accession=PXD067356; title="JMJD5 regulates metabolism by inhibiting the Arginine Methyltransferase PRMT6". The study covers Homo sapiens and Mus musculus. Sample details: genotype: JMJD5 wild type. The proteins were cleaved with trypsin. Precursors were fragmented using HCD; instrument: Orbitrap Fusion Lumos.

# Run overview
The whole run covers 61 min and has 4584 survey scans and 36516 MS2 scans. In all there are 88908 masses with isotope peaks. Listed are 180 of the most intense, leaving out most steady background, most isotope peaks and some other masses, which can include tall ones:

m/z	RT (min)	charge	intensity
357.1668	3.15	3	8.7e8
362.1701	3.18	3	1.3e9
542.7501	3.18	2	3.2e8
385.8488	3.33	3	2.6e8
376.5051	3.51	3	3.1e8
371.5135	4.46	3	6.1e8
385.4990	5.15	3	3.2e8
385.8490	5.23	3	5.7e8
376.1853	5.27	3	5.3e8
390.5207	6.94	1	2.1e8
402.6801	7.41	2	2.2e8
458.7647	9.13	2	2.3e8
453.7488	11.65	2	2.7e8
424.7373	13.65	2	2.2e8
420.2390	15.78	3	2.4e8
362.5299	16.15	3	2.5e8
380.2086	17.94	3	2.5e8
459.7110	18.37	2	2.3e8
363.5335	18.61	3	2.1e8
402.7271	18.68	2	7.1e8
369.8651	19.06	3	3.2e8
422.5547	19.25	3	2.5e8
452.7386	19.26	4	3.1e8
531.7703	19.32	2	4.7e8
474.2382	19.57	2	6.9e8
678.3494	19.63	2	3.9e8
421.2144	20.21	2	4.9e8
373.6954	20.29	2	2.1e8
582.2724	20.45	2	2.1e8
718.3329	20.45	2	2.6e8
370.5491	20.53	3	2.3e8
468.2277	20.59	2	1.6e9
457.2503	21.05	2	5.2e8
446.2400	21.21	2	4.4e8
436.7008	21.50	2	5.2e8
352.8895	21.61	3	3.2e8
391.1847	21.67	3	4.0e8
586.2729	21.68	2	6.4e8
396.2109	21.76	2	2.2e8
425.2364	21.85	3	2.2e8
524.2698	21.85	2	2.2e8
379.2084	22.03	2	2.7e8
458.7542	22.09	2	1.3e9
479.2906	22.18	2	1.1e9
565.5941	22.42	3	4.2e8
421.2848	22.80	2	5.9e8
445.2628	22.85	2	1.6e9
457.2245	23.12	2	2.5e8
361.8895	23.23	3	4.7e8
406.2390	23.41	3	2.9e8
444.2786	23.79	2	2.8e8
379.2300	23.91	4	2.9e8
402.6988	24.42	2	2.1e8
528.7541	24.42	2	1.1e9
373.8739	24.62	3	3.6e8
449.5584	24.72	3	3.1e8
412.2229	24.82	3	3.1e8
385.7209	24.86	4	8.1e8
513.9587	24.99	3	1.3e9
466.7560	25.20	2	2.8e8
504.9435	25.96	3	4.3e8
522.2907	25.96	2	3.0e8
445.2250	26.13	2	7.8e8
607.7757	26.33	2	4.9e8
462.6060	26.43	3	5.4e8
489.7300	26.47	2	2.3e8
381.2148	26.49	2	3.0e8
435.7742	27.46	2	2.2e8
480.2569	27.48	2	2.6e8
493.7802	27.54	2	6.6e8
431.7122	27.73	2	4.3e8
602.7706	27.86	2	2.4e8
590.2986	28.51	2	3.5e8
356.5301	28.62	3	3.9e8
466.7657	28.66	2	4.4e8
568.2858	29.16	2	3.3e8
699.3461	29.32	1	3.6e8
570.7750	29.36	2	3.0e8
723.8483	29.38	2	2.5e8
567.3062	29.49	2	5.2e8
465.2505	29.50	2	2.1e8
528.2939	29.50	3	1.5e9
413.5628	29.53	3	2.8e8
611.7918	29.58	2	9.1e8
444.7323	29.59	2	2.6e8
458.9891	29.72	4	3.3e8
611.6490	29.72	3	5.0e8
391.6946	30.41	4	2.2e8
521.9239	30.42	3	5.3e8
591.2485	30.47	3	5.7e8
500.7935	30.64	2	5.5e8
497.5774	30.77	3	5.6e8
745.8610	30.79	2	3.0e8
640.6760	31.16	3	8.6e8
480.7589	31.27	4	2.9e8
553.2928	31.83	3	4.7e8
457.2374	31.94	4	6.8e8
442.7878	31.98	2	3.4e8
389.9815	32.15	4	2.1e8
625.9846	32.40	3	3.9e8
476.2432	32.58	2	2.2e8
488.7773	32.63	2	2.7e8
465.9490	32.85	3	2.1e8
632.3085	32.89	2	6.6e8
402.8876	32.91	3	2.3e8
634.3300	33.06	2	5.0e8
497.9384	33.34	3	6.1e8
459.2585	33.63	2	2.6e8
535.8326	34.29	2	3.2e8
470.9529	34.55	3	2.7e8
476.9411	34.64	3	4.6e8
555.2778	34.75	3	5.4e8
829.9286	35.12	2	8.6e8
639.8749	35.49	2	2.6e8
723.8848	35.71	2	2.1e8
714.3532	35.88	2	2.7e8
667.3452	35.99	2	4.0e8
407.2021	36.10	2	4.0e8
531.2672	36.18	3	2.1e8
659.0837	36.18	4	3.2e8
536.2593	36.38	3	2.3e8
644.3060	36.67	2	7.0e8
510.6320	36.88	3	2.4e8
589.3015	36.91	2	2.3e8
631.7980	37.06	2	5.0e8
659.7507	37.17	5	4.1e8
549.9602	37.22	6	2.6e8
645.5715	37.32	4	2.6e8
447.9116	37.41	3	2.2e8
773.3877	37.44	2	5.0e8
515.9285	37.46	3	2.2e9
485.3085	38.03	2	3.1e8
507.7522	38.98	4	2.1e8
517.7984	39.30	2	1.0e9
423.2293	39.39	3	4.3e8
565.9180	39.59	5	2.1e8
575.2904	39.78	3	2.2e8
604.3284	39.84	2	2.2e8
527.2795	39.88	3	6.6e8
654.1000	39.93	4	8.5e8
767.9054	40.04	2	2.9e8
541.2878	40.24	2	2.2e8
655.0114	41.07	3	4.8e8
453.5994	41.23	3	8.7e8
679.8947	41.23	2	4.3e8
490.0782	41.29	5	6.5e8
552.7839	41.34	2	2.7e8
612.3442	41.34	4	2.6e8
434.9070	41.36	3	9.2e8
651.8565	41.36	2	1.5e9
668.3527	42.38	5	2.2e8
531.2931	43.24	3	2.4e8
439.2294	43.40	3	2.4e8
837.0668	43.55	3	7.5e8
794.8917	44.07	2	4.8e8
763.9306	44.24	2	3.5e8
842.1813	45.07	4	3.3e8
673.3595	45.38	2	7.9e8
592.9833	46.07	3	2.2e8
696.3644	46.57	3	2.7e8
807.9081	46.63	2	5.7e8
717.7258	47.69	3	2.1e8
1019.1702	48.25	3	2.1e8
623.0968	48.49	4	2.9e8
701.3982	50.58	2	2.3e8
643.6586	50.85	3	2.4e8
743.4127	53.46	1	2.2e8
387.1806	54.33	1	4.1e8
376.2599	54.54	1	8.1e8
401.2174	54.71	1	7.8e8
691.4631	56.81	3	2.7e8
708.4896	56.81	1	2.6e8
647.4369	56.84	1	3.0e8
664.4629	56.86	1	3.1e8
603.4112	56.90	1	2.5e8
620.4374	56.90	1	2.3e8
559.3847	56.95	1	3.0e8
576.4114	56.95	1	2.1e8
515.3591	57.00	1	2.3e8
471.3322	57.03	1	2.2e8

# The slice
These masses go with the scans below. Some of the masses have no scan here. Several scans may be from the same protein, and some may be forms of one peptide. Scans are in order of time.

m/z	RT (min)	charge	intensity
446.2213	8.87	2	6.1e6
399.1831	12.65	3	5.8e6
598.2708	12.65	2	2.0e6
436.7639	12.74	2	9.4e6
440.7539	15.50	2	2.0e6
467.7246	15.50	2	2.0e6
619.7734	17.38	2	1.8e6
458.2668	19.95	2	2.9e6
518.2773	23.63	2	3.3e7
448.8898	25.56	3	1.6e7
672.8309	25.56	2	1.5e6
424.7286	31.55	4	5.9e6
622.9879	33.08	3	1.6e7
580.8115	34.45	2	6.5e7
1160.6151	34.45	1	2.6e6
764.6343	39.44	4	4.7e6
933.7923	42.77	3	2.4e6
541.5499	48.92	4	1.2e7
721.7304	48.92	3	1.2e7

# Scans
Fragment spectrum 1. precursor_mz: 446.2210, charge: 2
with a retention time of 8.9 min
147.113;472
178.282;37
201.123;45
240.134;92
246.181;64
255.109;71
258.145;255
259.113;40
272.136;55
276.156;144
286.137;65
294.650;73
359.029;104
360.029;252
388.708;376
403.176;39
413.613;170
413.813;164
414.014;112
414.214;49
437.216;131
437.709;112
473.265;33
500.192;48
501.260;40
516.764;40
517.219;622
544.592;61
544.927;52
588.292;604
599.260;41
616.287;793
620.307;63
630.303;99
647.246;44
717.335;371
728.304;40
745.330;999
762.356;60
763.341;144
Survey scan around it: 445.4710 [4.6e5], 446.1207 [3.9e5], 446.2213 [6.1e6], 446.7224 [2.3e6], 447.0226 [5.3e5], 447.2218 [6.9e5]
Plausible peptides:
  DRMNVEK - 99%
Source protein: Breast cancer type 1 susceptibility protein (BRCA1, P38398)
Peak identities:
147.113;472 y1+
178.282;37 unknown
201.123;45 unknown
240.134;92 unknown
246.181;64 unknown
255.109;71 b2-NH3+
258.145;255 y2-H2O+
259.113;40 b4++
272.136;55 b2+
276.156;144 y2+
286.137;65 unknown
294.650;73 unknown
359.029;104 unknown
360.029;252 unknown
388.708;376 y6++
403.176;39 b3+
413.613;170 unknown
413.813;164 unknown
414.014;112 unknown
414.214;49 unknown
437.216;131 parent-H2O++
437.709;112 parent-NH3++
473.265;33 unknown
500.192;48 b4-NH3+
501.260;40 int(RMNV)
516.764;40 unknown
517.219;622 b4+
544.592;61 unknown
544.927;52 unknown
588.292;604 a5+
599.260;41 b5-NH3+
616.287;793 b5+
620.307;63 y5+
630.303;99 unknown
647.246;44 unknown
717.335;371 a6+
728.304;40 b6-NH3+
745.330;999 b6+
762.356;60 unknown
763.341;144 unknown

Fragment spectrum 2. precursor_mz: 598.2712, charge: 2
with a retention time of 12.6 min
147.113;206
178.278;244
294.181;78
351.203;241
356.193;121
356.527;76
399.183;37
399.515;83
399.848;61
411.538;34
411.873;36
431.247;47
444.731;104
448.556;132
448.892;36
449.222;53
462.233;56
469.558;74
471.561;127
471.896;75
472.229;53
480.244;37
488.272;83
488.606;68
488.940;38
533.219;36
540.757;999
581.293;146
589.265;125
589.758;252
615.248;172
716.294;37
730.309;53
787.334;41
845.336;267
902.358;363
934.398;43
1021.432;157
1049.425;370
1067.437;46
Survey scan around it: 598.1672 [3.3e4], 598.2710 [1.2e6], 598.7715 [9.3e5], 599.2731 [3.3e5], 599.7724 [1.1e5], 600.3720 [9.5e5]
Plausible peptides:
  DNRNDTEGFK - 99%
Source protein: Breast cancer type 1 susceptibility protein (BRCA1, P38398)
Peak identities:
147.113;206 y1+
178.278;244 unknown
294.181;78 y2+
351.203;241 y3+
356.193;121 unknown
356.527;76 unknown
399.183;37 unknown
399.515;83 unknown
399.848;61 unknown
411.538;34 unknown
411.873;36 unknown
431.247;47 unknown
444.731;104 unknown
448.556;132 unknown
448.892;36 unknown
449.222;53 unknown
462.233;56 y4-H2O+
469.558;74 unknown
471.561;127 unknown
471.896;75 unknown
472.229;53 unknown
480.244;37 y4+
488.272;83 unknown
488.606;68 unknown
488.940;38 unknown
533.219;36 unknown
540.757;999 y9++
581.293;146 y5+
589.265;125 parent-H2O++
589.758;252 parent-NH3++
615.248;172 b5+
716.294;37 b6+
730.309;53 unknown
787.334;41 unknown
845.336;267 b7+
902.358;363 b8+
934.398;43 unknown
1021.432;157 a9+
1049.425;370 b9+
1067.437;46 unknown

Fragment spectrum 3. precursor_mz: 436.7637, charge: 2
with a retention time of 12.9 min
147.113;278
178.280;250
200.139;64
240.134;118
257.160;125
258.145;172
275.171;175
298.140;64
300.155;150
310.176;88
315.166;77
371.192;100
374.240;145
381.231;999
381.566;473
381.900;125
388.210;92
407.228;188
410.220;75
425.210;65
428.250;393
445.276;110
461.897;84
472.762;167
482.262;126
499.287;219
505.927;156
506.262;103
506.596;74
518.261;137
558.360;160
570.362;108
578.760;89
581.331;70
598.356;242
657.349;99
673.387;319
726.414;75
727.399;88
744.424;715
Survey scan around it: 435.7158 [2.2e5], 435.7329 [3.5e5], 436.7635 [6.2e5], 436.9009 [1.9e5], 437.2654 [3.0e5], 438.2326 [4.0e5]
Plausible peptides:
  KADLAVQK - 99%
Source protein: Breast cancer type 1 susceptibility protein (BRCA1, P38398)
Peak identities:
147.113;278 y1+
178.280;250 unknown
200.139;64 b2+
240.134;118 unknown
257.160;125 y2-H2O+
258.145;172 y2-NH3+
275.171;175 y2+
298.140;64 b3-NH3+
300.155;150 int(ADL)
310.176;88 unknown
315.166;77 b3+
371.192;100 int(ADLA)
374.240;145 y3+
381.231;999 unknown
381.566;473 unknown
381.900;125 unknown
388.210;92 unknown
407.228;188 unknown
410.220;75 unknown
425.210;65 unknown
428.250;393 b4+
445.276;110 y4+
461.897;84 unknown
472.762;167 unknown
482.262;126 b5-NH3+
499.287;219 b5+
505.927;156 unknown
506.262;103 unknown
506.596;74 unknown
518.261;137 unknown
558.360;160 y5+
570.362;108 a6+
578.760;89 unknown
581.331;70 b6-NH3+
598.356;242 b6+
657.349;99 unknown
673.387;319 y6+
726.414;75 b7+
727.399;88 y7-NH3+
744.424;715 y7+

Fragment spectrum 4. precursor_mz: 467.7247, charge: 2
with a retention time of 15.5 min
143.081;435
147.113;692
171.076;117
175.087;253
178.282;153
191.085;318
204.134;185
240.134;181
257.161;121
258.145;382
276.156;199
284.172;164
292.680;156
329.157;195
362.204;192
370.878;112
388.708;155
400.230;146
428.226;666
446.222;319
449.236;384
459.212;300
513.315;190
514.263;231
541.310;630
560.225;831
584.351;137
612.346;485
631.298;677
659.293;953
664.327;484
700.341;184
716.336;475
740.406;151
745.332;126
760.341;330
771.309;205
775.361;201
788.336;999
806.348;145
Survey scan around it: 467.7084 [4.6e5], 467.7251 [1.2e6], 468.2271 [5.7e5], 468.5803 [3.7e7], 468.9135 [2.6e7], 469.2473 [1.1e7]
Against scan 1, the neutral mass is about 43.01 Da heavier. Shared peaks include scan 1's y1+, y2+ and y6++. Shifted by that mass: scan 1's b4+ to 560.225, b5+ to 659.293, b6+ to 788.336.
Plausible peptides:
  (+43.01)-DRMNVEK - 75%
  something else - 25%
Source protein: Breast cancer type 1 susceptibility protein (BRCA1, P38398), if the peptide is right
Peak identities:
143.081;435 unknown
147.113;692 y1+
171.076;117 unknown
175.087;253 unknown
178.282;153 unknown
191.085;318 unknown
204.134;185 unknown
240.134;181 unknown
257.161;121 unknown
258.145;382 y2-H2O+
276.156;199 y2+
284.172;164 unknown
292.680;156 unknown
329.157;195 unknown
362.204;192 unknown
370.878;112 unknown
388.708;155 y6++
400.230;146 unknown
428.226;666 unknown
446.222;319 unknown
449.236;384 unknown
459.212;300 parent-NH3++
513.315;190 unknown
514.263;231 unknown
541.310;630 unknown
560.225;831 b4+
584.351;137 unknown
612.346;485 unknown
631.298;677 a5+
659.293;953 b5+
664.327;484 unknown
700.341;184 unknown
716.336;475 unknown
740.406;151 unknown
745.332;126 unknown
760.341;330 a6+
771.309;205 b6-NH3+
775.361;201 unknown
788.336;999 b6+
806.348;145 unknown

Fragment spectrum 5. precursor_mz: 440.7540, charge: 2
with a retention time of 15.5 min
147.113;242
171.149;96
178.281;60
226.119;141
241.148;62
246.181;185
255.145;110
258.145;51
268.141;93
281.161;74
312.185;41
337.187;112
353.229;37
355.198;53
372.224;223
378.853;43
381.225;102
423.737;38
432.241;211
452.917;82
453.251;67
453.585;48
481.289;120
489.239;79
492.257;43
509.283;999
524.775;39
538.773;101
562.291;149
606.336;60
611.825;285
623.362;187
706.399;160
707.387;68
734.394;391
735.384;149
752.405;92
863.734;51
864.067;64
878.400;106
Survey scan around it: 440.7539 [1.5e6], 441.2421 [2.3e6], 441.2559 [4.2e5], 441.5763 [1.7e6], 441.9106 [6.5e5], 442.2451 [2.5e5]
Plausible peptides:
  (-17.03)-QRIQPQK - 99%
Source protein: Breast cancer type 1 susceptibility protein (BRCA1, P38398)
Peak identities:
147.113;242 y1+
171.149;96 unknown
178.281;60 unknown
226.119;141 int(QP)
241.148;62 unknown
246.181;185 unknown
255.145;110 b4++
258.145;51 y2-NH3+
268.141;93 b2+
281.161;74 unknown
312.185;41 unknown
337.187;112 unknown
353.229;37 a3+
355.198;53 y3-NH3+
372.224;223 y3+
378.853;43 unknown
381.225;102 b3+
423.737;38 unknown
432.241;211 parent-NH3++
452.917;82 unknown
453.251;67 unknown
453.585;48 unknown
481.289;120 a4+
489.239;79 unknown
492.257;43 b4-NH3+
509.283;999 b4+
524.775;39 unknown
538.773;101 unknown
562.291;149 unknown
606.336;60 b5+
611.825;285 unknown
623.362;187 unknown
706.399;160 a6+
707.387;68 unknown
734.394;391 b6+
735.384;149 unknown
752.405;92 unknown
863.734;51 unknown
864.067;64 unknown
878.400;106 unknown

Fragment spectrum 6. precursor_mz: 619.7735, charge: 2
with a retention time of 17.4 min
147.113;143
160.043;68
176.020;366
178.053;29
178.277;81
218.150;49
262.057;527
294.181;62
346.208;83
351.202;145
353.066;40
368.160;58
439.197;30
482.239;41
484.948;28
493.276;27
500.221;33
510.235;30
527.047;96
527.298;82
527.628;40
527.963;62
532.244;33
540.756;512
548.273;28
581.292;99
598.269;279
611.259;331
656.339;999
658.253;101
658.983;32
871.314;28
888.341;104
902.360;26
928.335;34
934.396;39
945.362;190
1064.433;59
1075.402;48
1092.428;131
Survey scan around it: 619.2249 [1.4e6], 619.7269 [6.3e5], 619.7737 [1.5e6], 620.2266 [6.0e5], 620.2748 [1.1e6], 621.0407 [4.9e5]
Compared with scan 2, this peptide measures about 43.00 Da heavier. Recurring here: that scan's y1+, y2+, y3+, y5+ and y9++. Shifted by that mass: scan 2's b5+ to 658.253, b7+ to 888.341, b8+ to 945.362, b9+ to 1092.428.
Plausible peptides:
  (+43.01)-DNRNDTEGFK - 85%
  something else - 15%
Source protein: Breast cancer type 1 susceptibility protein (BRCA1, P38398)
Peak identities:
147.113;143 y1+
160.043;68 unknown
176.020;366 unknown
178.053;29 unknown
178.277;81 unknown
218.150;49 unknown
262.057;527 unknown
294.181;62 y2+
346.208;83 unknown
351.202;145 y3+
353.066;40 unknown
368.160;58 unknown
439.197;30 unknown
482.239;41 unknown
484.948;28 unknown
493.276;27 unknown
500.221;33 int(NRND)
510.235;30 unknown
527.047;96 unknown
527.298;82 unknown
527.628;40 unknown
527.963;62 unknown
532.244;33 y9-NH3++
540.756;512 y9++
548.273;28 unknown
581.292;99 y5+
598.269;279 unknown
611.259;331 parent-NH3++
656.339;999 unknown
658.253;101 b5+
658.983;32 unknown
871.314;28 b7-NH3+
888.341;104 b7+
902.360;26 unknown
928.335;34 b8-NH3+
934.396;39 unknown
945.362;190 b8+
1064.433;59 a9+
1075.402;48 b9-NH3+
1092.428;131 b9+

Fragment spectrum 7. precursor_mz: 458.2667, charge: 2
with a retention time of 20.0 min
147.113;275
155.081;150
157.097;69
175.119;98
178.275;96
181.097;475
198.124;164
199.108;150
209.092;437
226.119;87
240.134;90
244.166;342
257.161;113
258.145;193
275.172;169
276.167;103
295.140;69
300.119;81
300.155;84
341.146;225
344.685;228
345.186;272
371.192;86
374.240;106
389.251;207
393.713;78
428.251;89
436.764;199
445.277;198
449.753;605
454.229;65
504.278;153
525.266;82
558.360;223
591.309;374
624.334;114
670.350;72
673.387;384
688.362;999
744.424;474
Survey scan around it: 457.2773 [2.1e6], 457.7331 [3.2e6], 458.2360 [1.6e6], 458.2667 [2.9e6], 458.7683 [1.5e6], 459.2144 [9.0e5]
Relative to scan 3, this peptide measures about 43.01 Da heavier. Shared peaks include scan 3's y1+, y2+, y3+, y4+, y5+, y6+ and y7+.
Plausible peptides:
  (+43.01)-KADLAVQK - 90%
Source protein: Breast cancer type 1 susceptibility protein (BRCA1, P38398)
Peak identities:
147.113;275 y1+
155.081;150 unknown
157.097;69 unknown
175.119;98 unknown
178.275;96 unknown
181.097;475 unknown
198.124;164 unknown
199.108;150 unknown
209.092;437 unknown
226.119;87 b2-NH3+
240.134;90 unknown
244.166;342 unknown
257.161;113 y2-H2O+
258.145;193 y2-NH3+
275.172;169 y2+
276.167;103 unknown
295.140;69 unknown
300.119;81 unknown
300.155;84 int(ADL)
341.146;225 b3-NH3+
344.685;228 unknown
345.186;272 unknown
371.192;86 int(ADLA)
374.240;106 y3+
389.251;207 unknown
393.713;78 unknown
428.251;89 y4-NH3+
436.764;199 unknown
445.277;198 y4+
449.753;605 parent-NH3++
454.229;65 b4-NH3+
504.278;153 unknown
525.266;82 b5-NH3+
558.360;223 y5+
591.309;374 unknown
624.334;114 b6-NH3+
670.350;72 unknown
673.387;384 y6+
688.362;999 unknown
744.424;474 y7+

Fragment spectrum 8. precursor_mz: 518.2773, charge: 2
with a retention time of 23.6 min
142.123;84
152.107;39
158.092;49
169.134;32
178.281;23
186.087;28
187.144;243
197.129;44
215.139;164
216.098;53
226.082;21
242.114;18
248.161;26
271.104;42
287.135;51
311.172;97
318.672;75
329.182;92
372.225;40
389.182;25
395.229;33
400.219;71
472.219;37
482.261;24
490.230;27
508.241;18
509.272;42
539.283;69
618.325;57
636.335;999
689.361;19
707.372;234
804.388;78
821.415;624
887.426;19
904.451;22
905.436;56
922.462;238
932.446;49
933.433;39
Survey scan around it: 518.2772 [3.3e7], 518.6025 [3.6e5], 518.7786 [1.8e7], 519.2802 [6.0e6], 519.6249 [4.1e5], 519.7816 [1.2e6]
Plausible peptides:
  LTNAPGSFTK - 99%
Source protein: Breast cancer type 1 susceptibility protein (BRCA1, P38398)
Peak identities:
142.123;84 unknown
152.107;39 unknown
158.092;49 int(NA-CO)
169.134;32 unknown
178.281;23 unknown
186.087;28 int(NA)
187.144;243 a2+
197.129;44 b2-H2O+
215.139;164 b2+
216.098;53 int(TN)
226.082;21 unknown
242.114;18 int(PGS)
248.161;26 y2+
271.104;42 unknown
287.135;51 int(TNA)
311.172;97 b3-H2O+
318.672;75 y6++
329.182;92 b3+
372.225;40 a4+
389.182;25 int(PGSF)
395.229;33 y3+
400.219;71 b4+
472.219;37 unknown
482.261;24 y4+
490.230;27 int(PGSFT)
508.241;18 unknown
509.272;42 parent-H2O++
539.283;69 y5+
618.325;57 y6-H2O+
636.335;999 y6+
689.361;19 y7-H2O+
707.372;234 y7+
804.388;78 y8-NH3+
821.415;624 y8+
887.426;19 unknown
904.451;22 y9-H2O+
905.436;56 y9-NH3+
922.462;238 y9+
932.446;49 unknown
933.433;39 unknown

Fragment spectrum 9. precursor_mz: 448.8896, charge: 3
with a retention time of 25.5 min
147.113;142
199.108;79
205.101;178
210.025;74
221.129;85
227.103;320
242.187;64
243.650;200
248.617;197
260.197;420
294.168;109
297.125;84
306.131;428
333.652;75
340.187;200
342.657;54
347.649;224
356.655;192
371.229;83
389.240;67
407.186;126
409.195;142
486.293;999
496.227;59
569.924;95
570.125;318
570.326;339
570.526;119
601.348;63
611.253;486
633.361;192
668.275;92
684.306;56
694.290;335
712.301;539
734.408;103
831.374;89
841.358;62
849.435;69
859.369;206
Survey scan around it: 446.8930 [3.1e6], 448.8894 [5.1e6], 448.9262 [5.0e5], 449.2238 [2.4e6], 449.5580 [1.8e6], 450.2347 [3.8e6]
Plausible peptides:
  RHDSDTFPELK - 99%
Source protein: Breast cancer type 1 susceptibility protein (BRCA1, P38398)
Peak identities:
147.113;142 y1+
199.108;79 int(PE-CO)
205.101;178 b3++
210.025;74 unknown
221.129;85 unknown
227.103;320 int(PE)
242.187;64 y2-H2O+
243.650;200 y4++
248.617;197 b4++
260.197;420 y2+
294.168;109 b2+
297.125;84 b5-H2O++
306.131;428 b5++
333.652;75 unknown
340.187;200 int(PEL)
342.657;54 unknown
347.649;224 b6-H2O++
356.655;192 b6++
371.229;83 y3-H2O+
389.240;67 y3+
407.186;126 unknown
409.195;142 b3+
486.293;999 y4+
496.227;59 b4+
569.924;95 unknown
570.125;318 unknown
570.326;339 unknown
570.526;119 unknown
601.348;63 unknown
611.253;486 b5+
633.361;192 y5+
668.275;92 unknown
684.306;56 a6+
694.290;335 b6-H2O+
712.301;539 b6+
734.408;103 y6+
831.374;89 a7+
841.358;62 b7-H2O+
849.435;69 y7+
859.369;206 b7+

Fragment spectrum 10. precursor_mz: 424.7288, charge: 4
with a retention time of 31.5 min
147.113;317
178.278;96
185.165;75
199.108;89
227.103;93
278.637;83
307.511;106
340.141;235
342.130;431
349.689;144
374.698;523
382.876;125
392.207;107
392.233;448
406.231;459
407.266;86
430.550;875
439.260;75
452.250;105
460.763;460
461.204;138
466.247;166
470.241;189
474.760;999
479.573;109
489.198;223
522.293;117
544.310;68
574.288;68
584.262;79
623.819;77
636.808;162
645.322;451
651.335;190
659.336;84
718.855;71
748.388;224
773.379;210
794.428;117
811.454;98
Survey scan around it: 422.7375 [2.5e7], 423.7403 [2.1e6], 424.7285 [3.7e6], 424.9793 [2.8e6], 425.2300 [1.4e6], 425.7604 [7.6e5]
Plausible peptides:
  (+43.01)-RRPTSGLHPEDFIK - 30%
  something else - 70%
Source protein: Breast cancer type 1 susceptibility protein (BRCA1, P38398), if the peptide is right
Peak identities:
147.113;317 y1+
178.278;96 unknown
185.165;75 unknown
199.108;89 int(PT)
227.103;93 int(PE)
278.637;83 unknown
307.511;106 unknown
340.141;235 unknown
342.130;431 int(PED)
349.689;144 b6++
374.698;523 y6++
382.876;125 unknown
392.207;107 b10+++
392.233;448 unknown
406.231;459 b7++
407.266;86 y3+
430.550;875 b11+++
439.260;75 unknown
452.250;105 unknown
460.763;460 unknown
461.204;138 unknown
466.247;166 b8-NH3++
470.241;189 unknown
474.760;999 b8++
479.573;109 b12+++
489.198;223 int(PEDF)
522.293;117 y4+
544.310;68 unknown
574.288;68 unknown
584.262;79 unknown
623.819;77 unknown
636.808;162 b11-NH3++
645.322;451 b11++
651.335;190 y5+
659.336;84 unknown
718.855;71 b12++
748.388;224 y6+
773.379;210 unknown
794.428;117 b7-NH3+
811.454;98 b7+

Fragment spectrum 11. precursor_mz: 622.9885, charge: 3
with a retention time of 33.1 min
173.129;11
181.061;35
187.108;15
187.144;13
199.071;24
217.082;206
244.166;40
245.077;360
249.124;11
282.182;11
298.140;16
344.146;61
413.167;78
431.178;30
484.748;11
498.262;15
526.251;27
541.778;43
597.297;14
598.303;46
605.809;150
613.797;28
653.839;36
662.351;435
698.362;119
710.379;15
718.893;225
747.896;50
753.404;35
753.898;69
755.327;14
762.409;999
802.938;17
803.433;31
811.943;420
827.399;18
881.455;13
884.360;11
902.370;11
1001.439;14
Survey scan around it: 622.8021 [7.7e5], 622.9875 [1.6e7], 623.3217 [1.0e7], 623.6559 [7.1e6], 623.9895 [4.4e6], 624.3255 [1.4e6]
Plausible peptides:
  DEVSIIQSMGYRNRAK - 90%
Source protein: Breast cancer type 1 susceptibility protein (BRCA1, P38398)
Peak identities:
173.129;11 unknown
181.061;35 unknown
187.108;15 int(VS)
187.144;13 unknown
199.071;24 unknown
217.082;206 a2+
244.166;40 unknown
245.077;360 b2+
249.124;11 unknown
282.182;11 unknown
298.140;16 unknown
344.146;61 b3+
413.167;78 b4-H2O+
431.178;30 b4+
484.748;11 unknown
498.262;15 y8++
526.251;27 b5-H2O+
541.778;43 y9++
597.297;14 y10-NH3++
598.303;46 unknown
605.809;150 y10++
613.797;28 unknown
653.839;36 y11-NH3++
662.351;435 y11++
698.362;119 unknown
710.379;15 y12-NH3++
718.893;225 y12++
747.896;50 unknown
753.404;35 y13-H2O++
753.898;69 y13-NH3++
755.327;14 unknown
762.409;999 y13++
802.938;17 y14-H2O++
803.433;31 y14-NH3++
811.943;420 y14++
827.399;18 unknown
881.455;13 unknown
884.360;11 unknown
902.370;11 unknown
1001.439;14 unknown

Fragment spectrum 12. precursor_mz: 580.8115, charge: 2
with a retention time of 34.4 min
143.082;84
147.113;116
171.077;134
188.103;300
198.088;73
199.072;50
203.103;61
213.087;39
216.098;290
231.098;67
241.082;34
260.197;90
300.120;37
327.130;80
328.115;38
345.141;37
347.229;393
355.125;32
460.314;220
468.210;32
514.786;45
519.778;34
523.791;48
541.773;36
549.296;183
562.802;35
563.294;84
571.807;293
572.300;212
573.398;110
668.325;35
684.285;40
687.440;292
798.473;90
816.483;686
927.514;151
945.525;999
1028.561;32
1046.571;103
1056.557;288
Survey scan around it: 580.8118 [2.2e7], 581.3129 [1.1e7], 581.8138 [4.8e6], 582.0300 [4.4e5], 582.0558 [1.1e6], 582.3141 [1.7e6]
Plausible peptides:
  NTEENLLSLK - 99%
Source protein: Breast cancer type 1 susceptibility protein (BRCA1, P38398)
Peak identities:
143.082;84 unknown
147.113;116 y1+
171.077;134 unknown
188.103;300 a2+
198.088;73 b2-H2O+
199.072;50 b2-NH3+
203.103;61 int(TE-CO)
213.087;39 int(TE-H2O)
216.098;290 b2+
231.098;67 int(TE)
241.082;34 unknown
260.197;90 y2+
300.120;37 unknown
327.130;80 b3-H2O+
328.115;38 b3-NH3+
345.141;37 b3+
347.229;393 y3+
355.125;32 unknown
460.314;220 y4+
468.210;32 unknown
514.786;45 y9-H2O++
519.778;34 unknown
523.791;48 y9++
541.773;36 unknown
549.296;183 unknown
562.802;35 unknown
563.294;84 unknown
571.807;293 parent-H2O++
572.300;212 parent-NH3++
573.398;110 y5+
668.325;35 unknown
684.285;40 b6-NH3+
687.440;292 y6+
798.473;90 y7-H2O+
816.483;686 y7+
927.514;151 y8-H2O+
945.525;999 y8+
1028.561;32 y9-H2O+
1046.571;103 y9+
1056.557;288 unknown

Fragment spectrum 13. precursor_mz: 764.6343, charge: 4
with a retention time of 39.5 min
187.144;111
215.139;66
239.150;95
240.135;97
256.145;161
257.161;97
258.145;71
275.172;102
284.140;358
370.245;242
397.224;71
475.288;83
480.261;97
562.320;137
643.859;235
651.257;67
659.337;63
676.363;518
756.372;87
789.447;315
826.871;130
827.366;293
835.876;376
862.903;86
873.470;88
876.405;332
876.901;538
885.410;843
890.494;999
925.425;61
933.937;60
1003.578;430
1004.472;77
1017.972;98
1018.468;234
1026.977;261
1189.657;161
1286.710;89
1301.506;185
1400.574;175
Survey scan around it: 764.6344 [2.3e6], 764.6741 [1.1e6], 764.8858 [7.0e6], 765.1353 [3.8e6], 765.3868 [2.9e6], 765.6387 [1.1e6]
Plausible peptides:
  QKLPC(+57.02)SENPRDTEDVPWITLNSSIQK - 90%
Source protein: Breast cancer type 1 susceptibility protein (BRCA1, P38398)
Peak identities:
187.144;111 int(IT-CO)
215.139;66 int(IT)
239.150;95 b2-H2O+
240.135;97 b2-NH3+
256.145;161 int(PW-CO)
257.161;97 b2+
258.145;71 y2-NH3+
275.172;102 y2+
284.140;358 int(PW)
370.245;242 b3+
397.224;71 int(PWI)
475.288;83 y4+
480.261;97 unknown
562.320;137 y5+
643.859;235 y11++
651.257;67 unknown
659.337;63 y6-NH3+
676.363;518 y6+
756.372;87 unknown
789.447;315 y7+
826.871;130 b14-H2O++
827.366;293 b14-NH3++
835.876;376 b14++
862.903;86 unknown
873.470;88 y8-NH3+
876.405;332 b15-H2O++
876.901;538 b15-NH3++
885.410;843 b15++
890.494;999 y8+
925.425;61 b16-NH3++
933.937;60 b16++
1003.578;430 y9+
1004.472;77 unknown
1017.972;98 b17-H2O++
1018.468;234 b17-NH3++
1026.977;261 b17++
1189.657;161 y10+
1286.710;89 y11+
1301.506;185 unknown
1400.574;175 unknown

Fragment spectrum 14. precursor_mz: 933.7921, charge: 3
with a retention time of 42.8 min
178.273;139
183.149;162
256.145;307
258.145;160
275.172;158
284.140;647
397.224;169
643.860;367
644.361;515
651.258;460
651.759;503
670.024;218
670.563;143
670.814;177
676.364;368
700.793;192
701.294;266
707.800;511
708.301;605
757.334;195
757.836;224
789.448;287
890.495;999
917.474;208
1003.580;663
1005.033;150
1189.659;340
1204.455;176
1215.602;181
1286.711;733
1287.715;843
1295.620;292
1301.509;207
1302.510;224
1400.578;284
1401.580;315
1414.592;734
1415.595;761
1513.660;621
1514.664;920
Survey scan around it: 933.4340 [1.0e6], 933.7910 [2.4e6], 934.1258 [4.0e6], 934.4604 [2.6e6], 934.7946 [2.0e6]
Relative to scan 13, the neutral mass is about 256.15 Da lighter. The peaks in common include scan 13's y2+, y6+, y7+, y8+, y9+, y10+, y11+ and y11++. Shifted by that mass, divided by the ion's charge: that scan's b14++ to 707.800 (b12++ here), b15++ to 757.334 (b13++ here).
Plausible peptides:
  LPC(+57.02)SENPRDTEDVPWITLNSSIQK - 90%
Source protein: Breast cancer type 1 susceptibility protein (BRCA1, P38398)
Peak identities:
178.273;139 unknown
183.149;162 a2+
256.145;307 int(PW-CO)
258.145;160 y2-NH3+
275.172;158 y2+
284.140;647 int(PW)
397.224;169 int(PWI)
643.860;367 y11++
644.361;515 y11++ 13C
651.258;460 unknown
651.759;503 unknown
670.024;218 unknown
670.563;143 unknown
670.814;177 unknown
676.364;368 y6+
700.793;192 unknown
701.294;266 b6+
707.800;511 b12++
708.301;605 b12++ 13C
757.334;195 b13++
757.836;224 b13++ 13C
789.448;287 y7+
890.495;999 y8+
917.474;208 unknown
1003.580;663 y9+
1005.033;150 unknown
1189.659;340 y10+
1204.455;176 unknown
1215.602;181 unknown
1286.711;733 y11+
1287.715;843 y11+ 13C
1295.620;292 unknown
1301.509;207 unknown
1302.510;224 unknown
1400.578;284 unknown
1401.580;315 unknown
1414.592;734 b12+
1415.595;761 b12+ 13C
1513.660;621 b13+
1514.664;920 b13+ 13C

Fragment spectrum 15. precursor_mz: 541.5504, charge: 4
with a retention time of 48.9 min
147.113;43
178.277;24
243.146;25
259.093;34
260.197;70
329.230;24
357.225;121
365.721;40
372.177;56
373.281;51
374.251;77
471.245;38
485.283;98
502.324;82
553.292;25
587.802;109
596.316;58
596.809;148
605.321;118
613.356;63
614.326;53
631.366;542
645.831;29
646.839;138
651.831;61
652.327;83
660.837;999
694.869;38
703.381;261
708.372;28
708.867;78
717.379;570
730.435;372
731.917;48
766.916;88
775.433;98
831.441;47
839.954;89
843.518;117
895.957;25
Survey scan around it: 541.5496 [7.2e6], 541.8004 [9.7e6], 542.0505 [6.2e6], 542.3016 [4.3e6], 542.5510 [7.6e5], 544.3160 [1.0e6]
Plausible peptides:
  RSLQESTRFSQLVEELLK - 99%
Source protein: Breast cancer type 1 susceptibility protein (BRCA1, P38398)
Peak identities:
147.113;43 y1+
178.277;24 unknown
243.146;25 b4++
259.093;34 int(EE)
260.197;70 y2+
329.230;24 a3+
357.225;121 b3+
365.721;40 y6++
372.177;56 int(EEL)
373.281;51 y3+
374.251;77 unknown
471.245;38 b8-NH3++
485.283;98 b4+
502.324;82 y4+
553.292;25 b9++
587.802;109 b10-H2O++
596.316;58 b5-H2O+
596.809;148 b10++
605.321;118 unknown
613.356;63 y5-H2O+
614.326;53 b5+
631.366;542 y5+
645.831;29 unknown
646.839;138 unknown
651.831;61 b11-H2O++
652.327;83 b11-NH3++
660.837;999 b11++
694.869;38 unknown
703.381;261 unknown
708.372;28 b12-H2O++
708.867;78 b12-NH3++
717.379;570 b12++
730.435;372 y6+
731.917;48 y12++
766.916;88 b13++
775.433;98 y13++
831.441;47 b14++
839.954;89 y14++
843.518;117 y7+
895.957;25 b15++

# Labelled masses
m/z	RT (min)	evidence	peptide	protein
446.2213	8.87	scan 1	DRMNVEK	BRCA1
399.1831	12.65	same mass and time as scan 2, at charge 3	DNRNDTEGFK	BRCA1
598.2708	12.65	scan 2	DNRNDTEGFK	BRCA1
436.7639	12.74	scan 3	KADLAVQK	BRCA1
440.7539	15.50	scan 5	(-17.03)-QRIQPQK	BRCA1
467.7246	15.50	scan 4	(+43.01)-DRMNVEK (uncertain)	BRCA1, if the peptide is right
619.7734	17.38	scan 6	(+43.01)-DNRNDTEGFK	BRCA1
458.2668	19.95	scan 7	(+43.01)-KADLAVQK	BRCA1
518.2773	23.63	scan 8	LTNAPGSFTK	BRCA1
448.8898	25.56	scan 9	RHDSDTFPELK	BRCA1
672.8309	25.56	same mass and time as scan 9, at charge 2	RHDSDTFPELK	BRCA1
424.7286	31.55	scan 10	(+43.01)-RRPTSGLHPEDFIK (only a guess)	BRCA1, if the peptide is right
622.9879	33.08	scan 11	DEVSIIQSMGYRNRAK	BRCA1
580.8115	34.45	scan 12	NTEENLLSLK	BRCA1
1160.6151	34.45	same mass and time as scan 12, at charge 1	NTEENLLSLK	BRCA1
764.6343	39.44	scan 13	QKLPC(+57.02)SENPRDTEDVPWITLNSSIQK	BRCA1
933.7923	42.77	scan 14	LPC(+57.02)SENPRDTEDVPWITLNSSIQK	BRCA1
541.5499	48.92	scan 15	RSLQESTRFSQLVEELLK	BRCA1
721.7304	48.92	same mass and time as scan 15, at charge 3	RSLQESTRFSQLVEELLK	BRCA1

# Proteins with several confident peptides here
- Scans 1, 2, 3, 5, 6, 7, 8, 9, 11, 12, 13, 14 and 15: 11 peptides of Breast cancer type 1 susceptibility protein (BRCA1, P38398). These scans cover residues 71-88, 120-135, 169-175, 295-301, 356-381, 520-527, 691-711, 821-830 and 1255-1264 of its 1863 residues. Scans 4 and 10 may belong here too.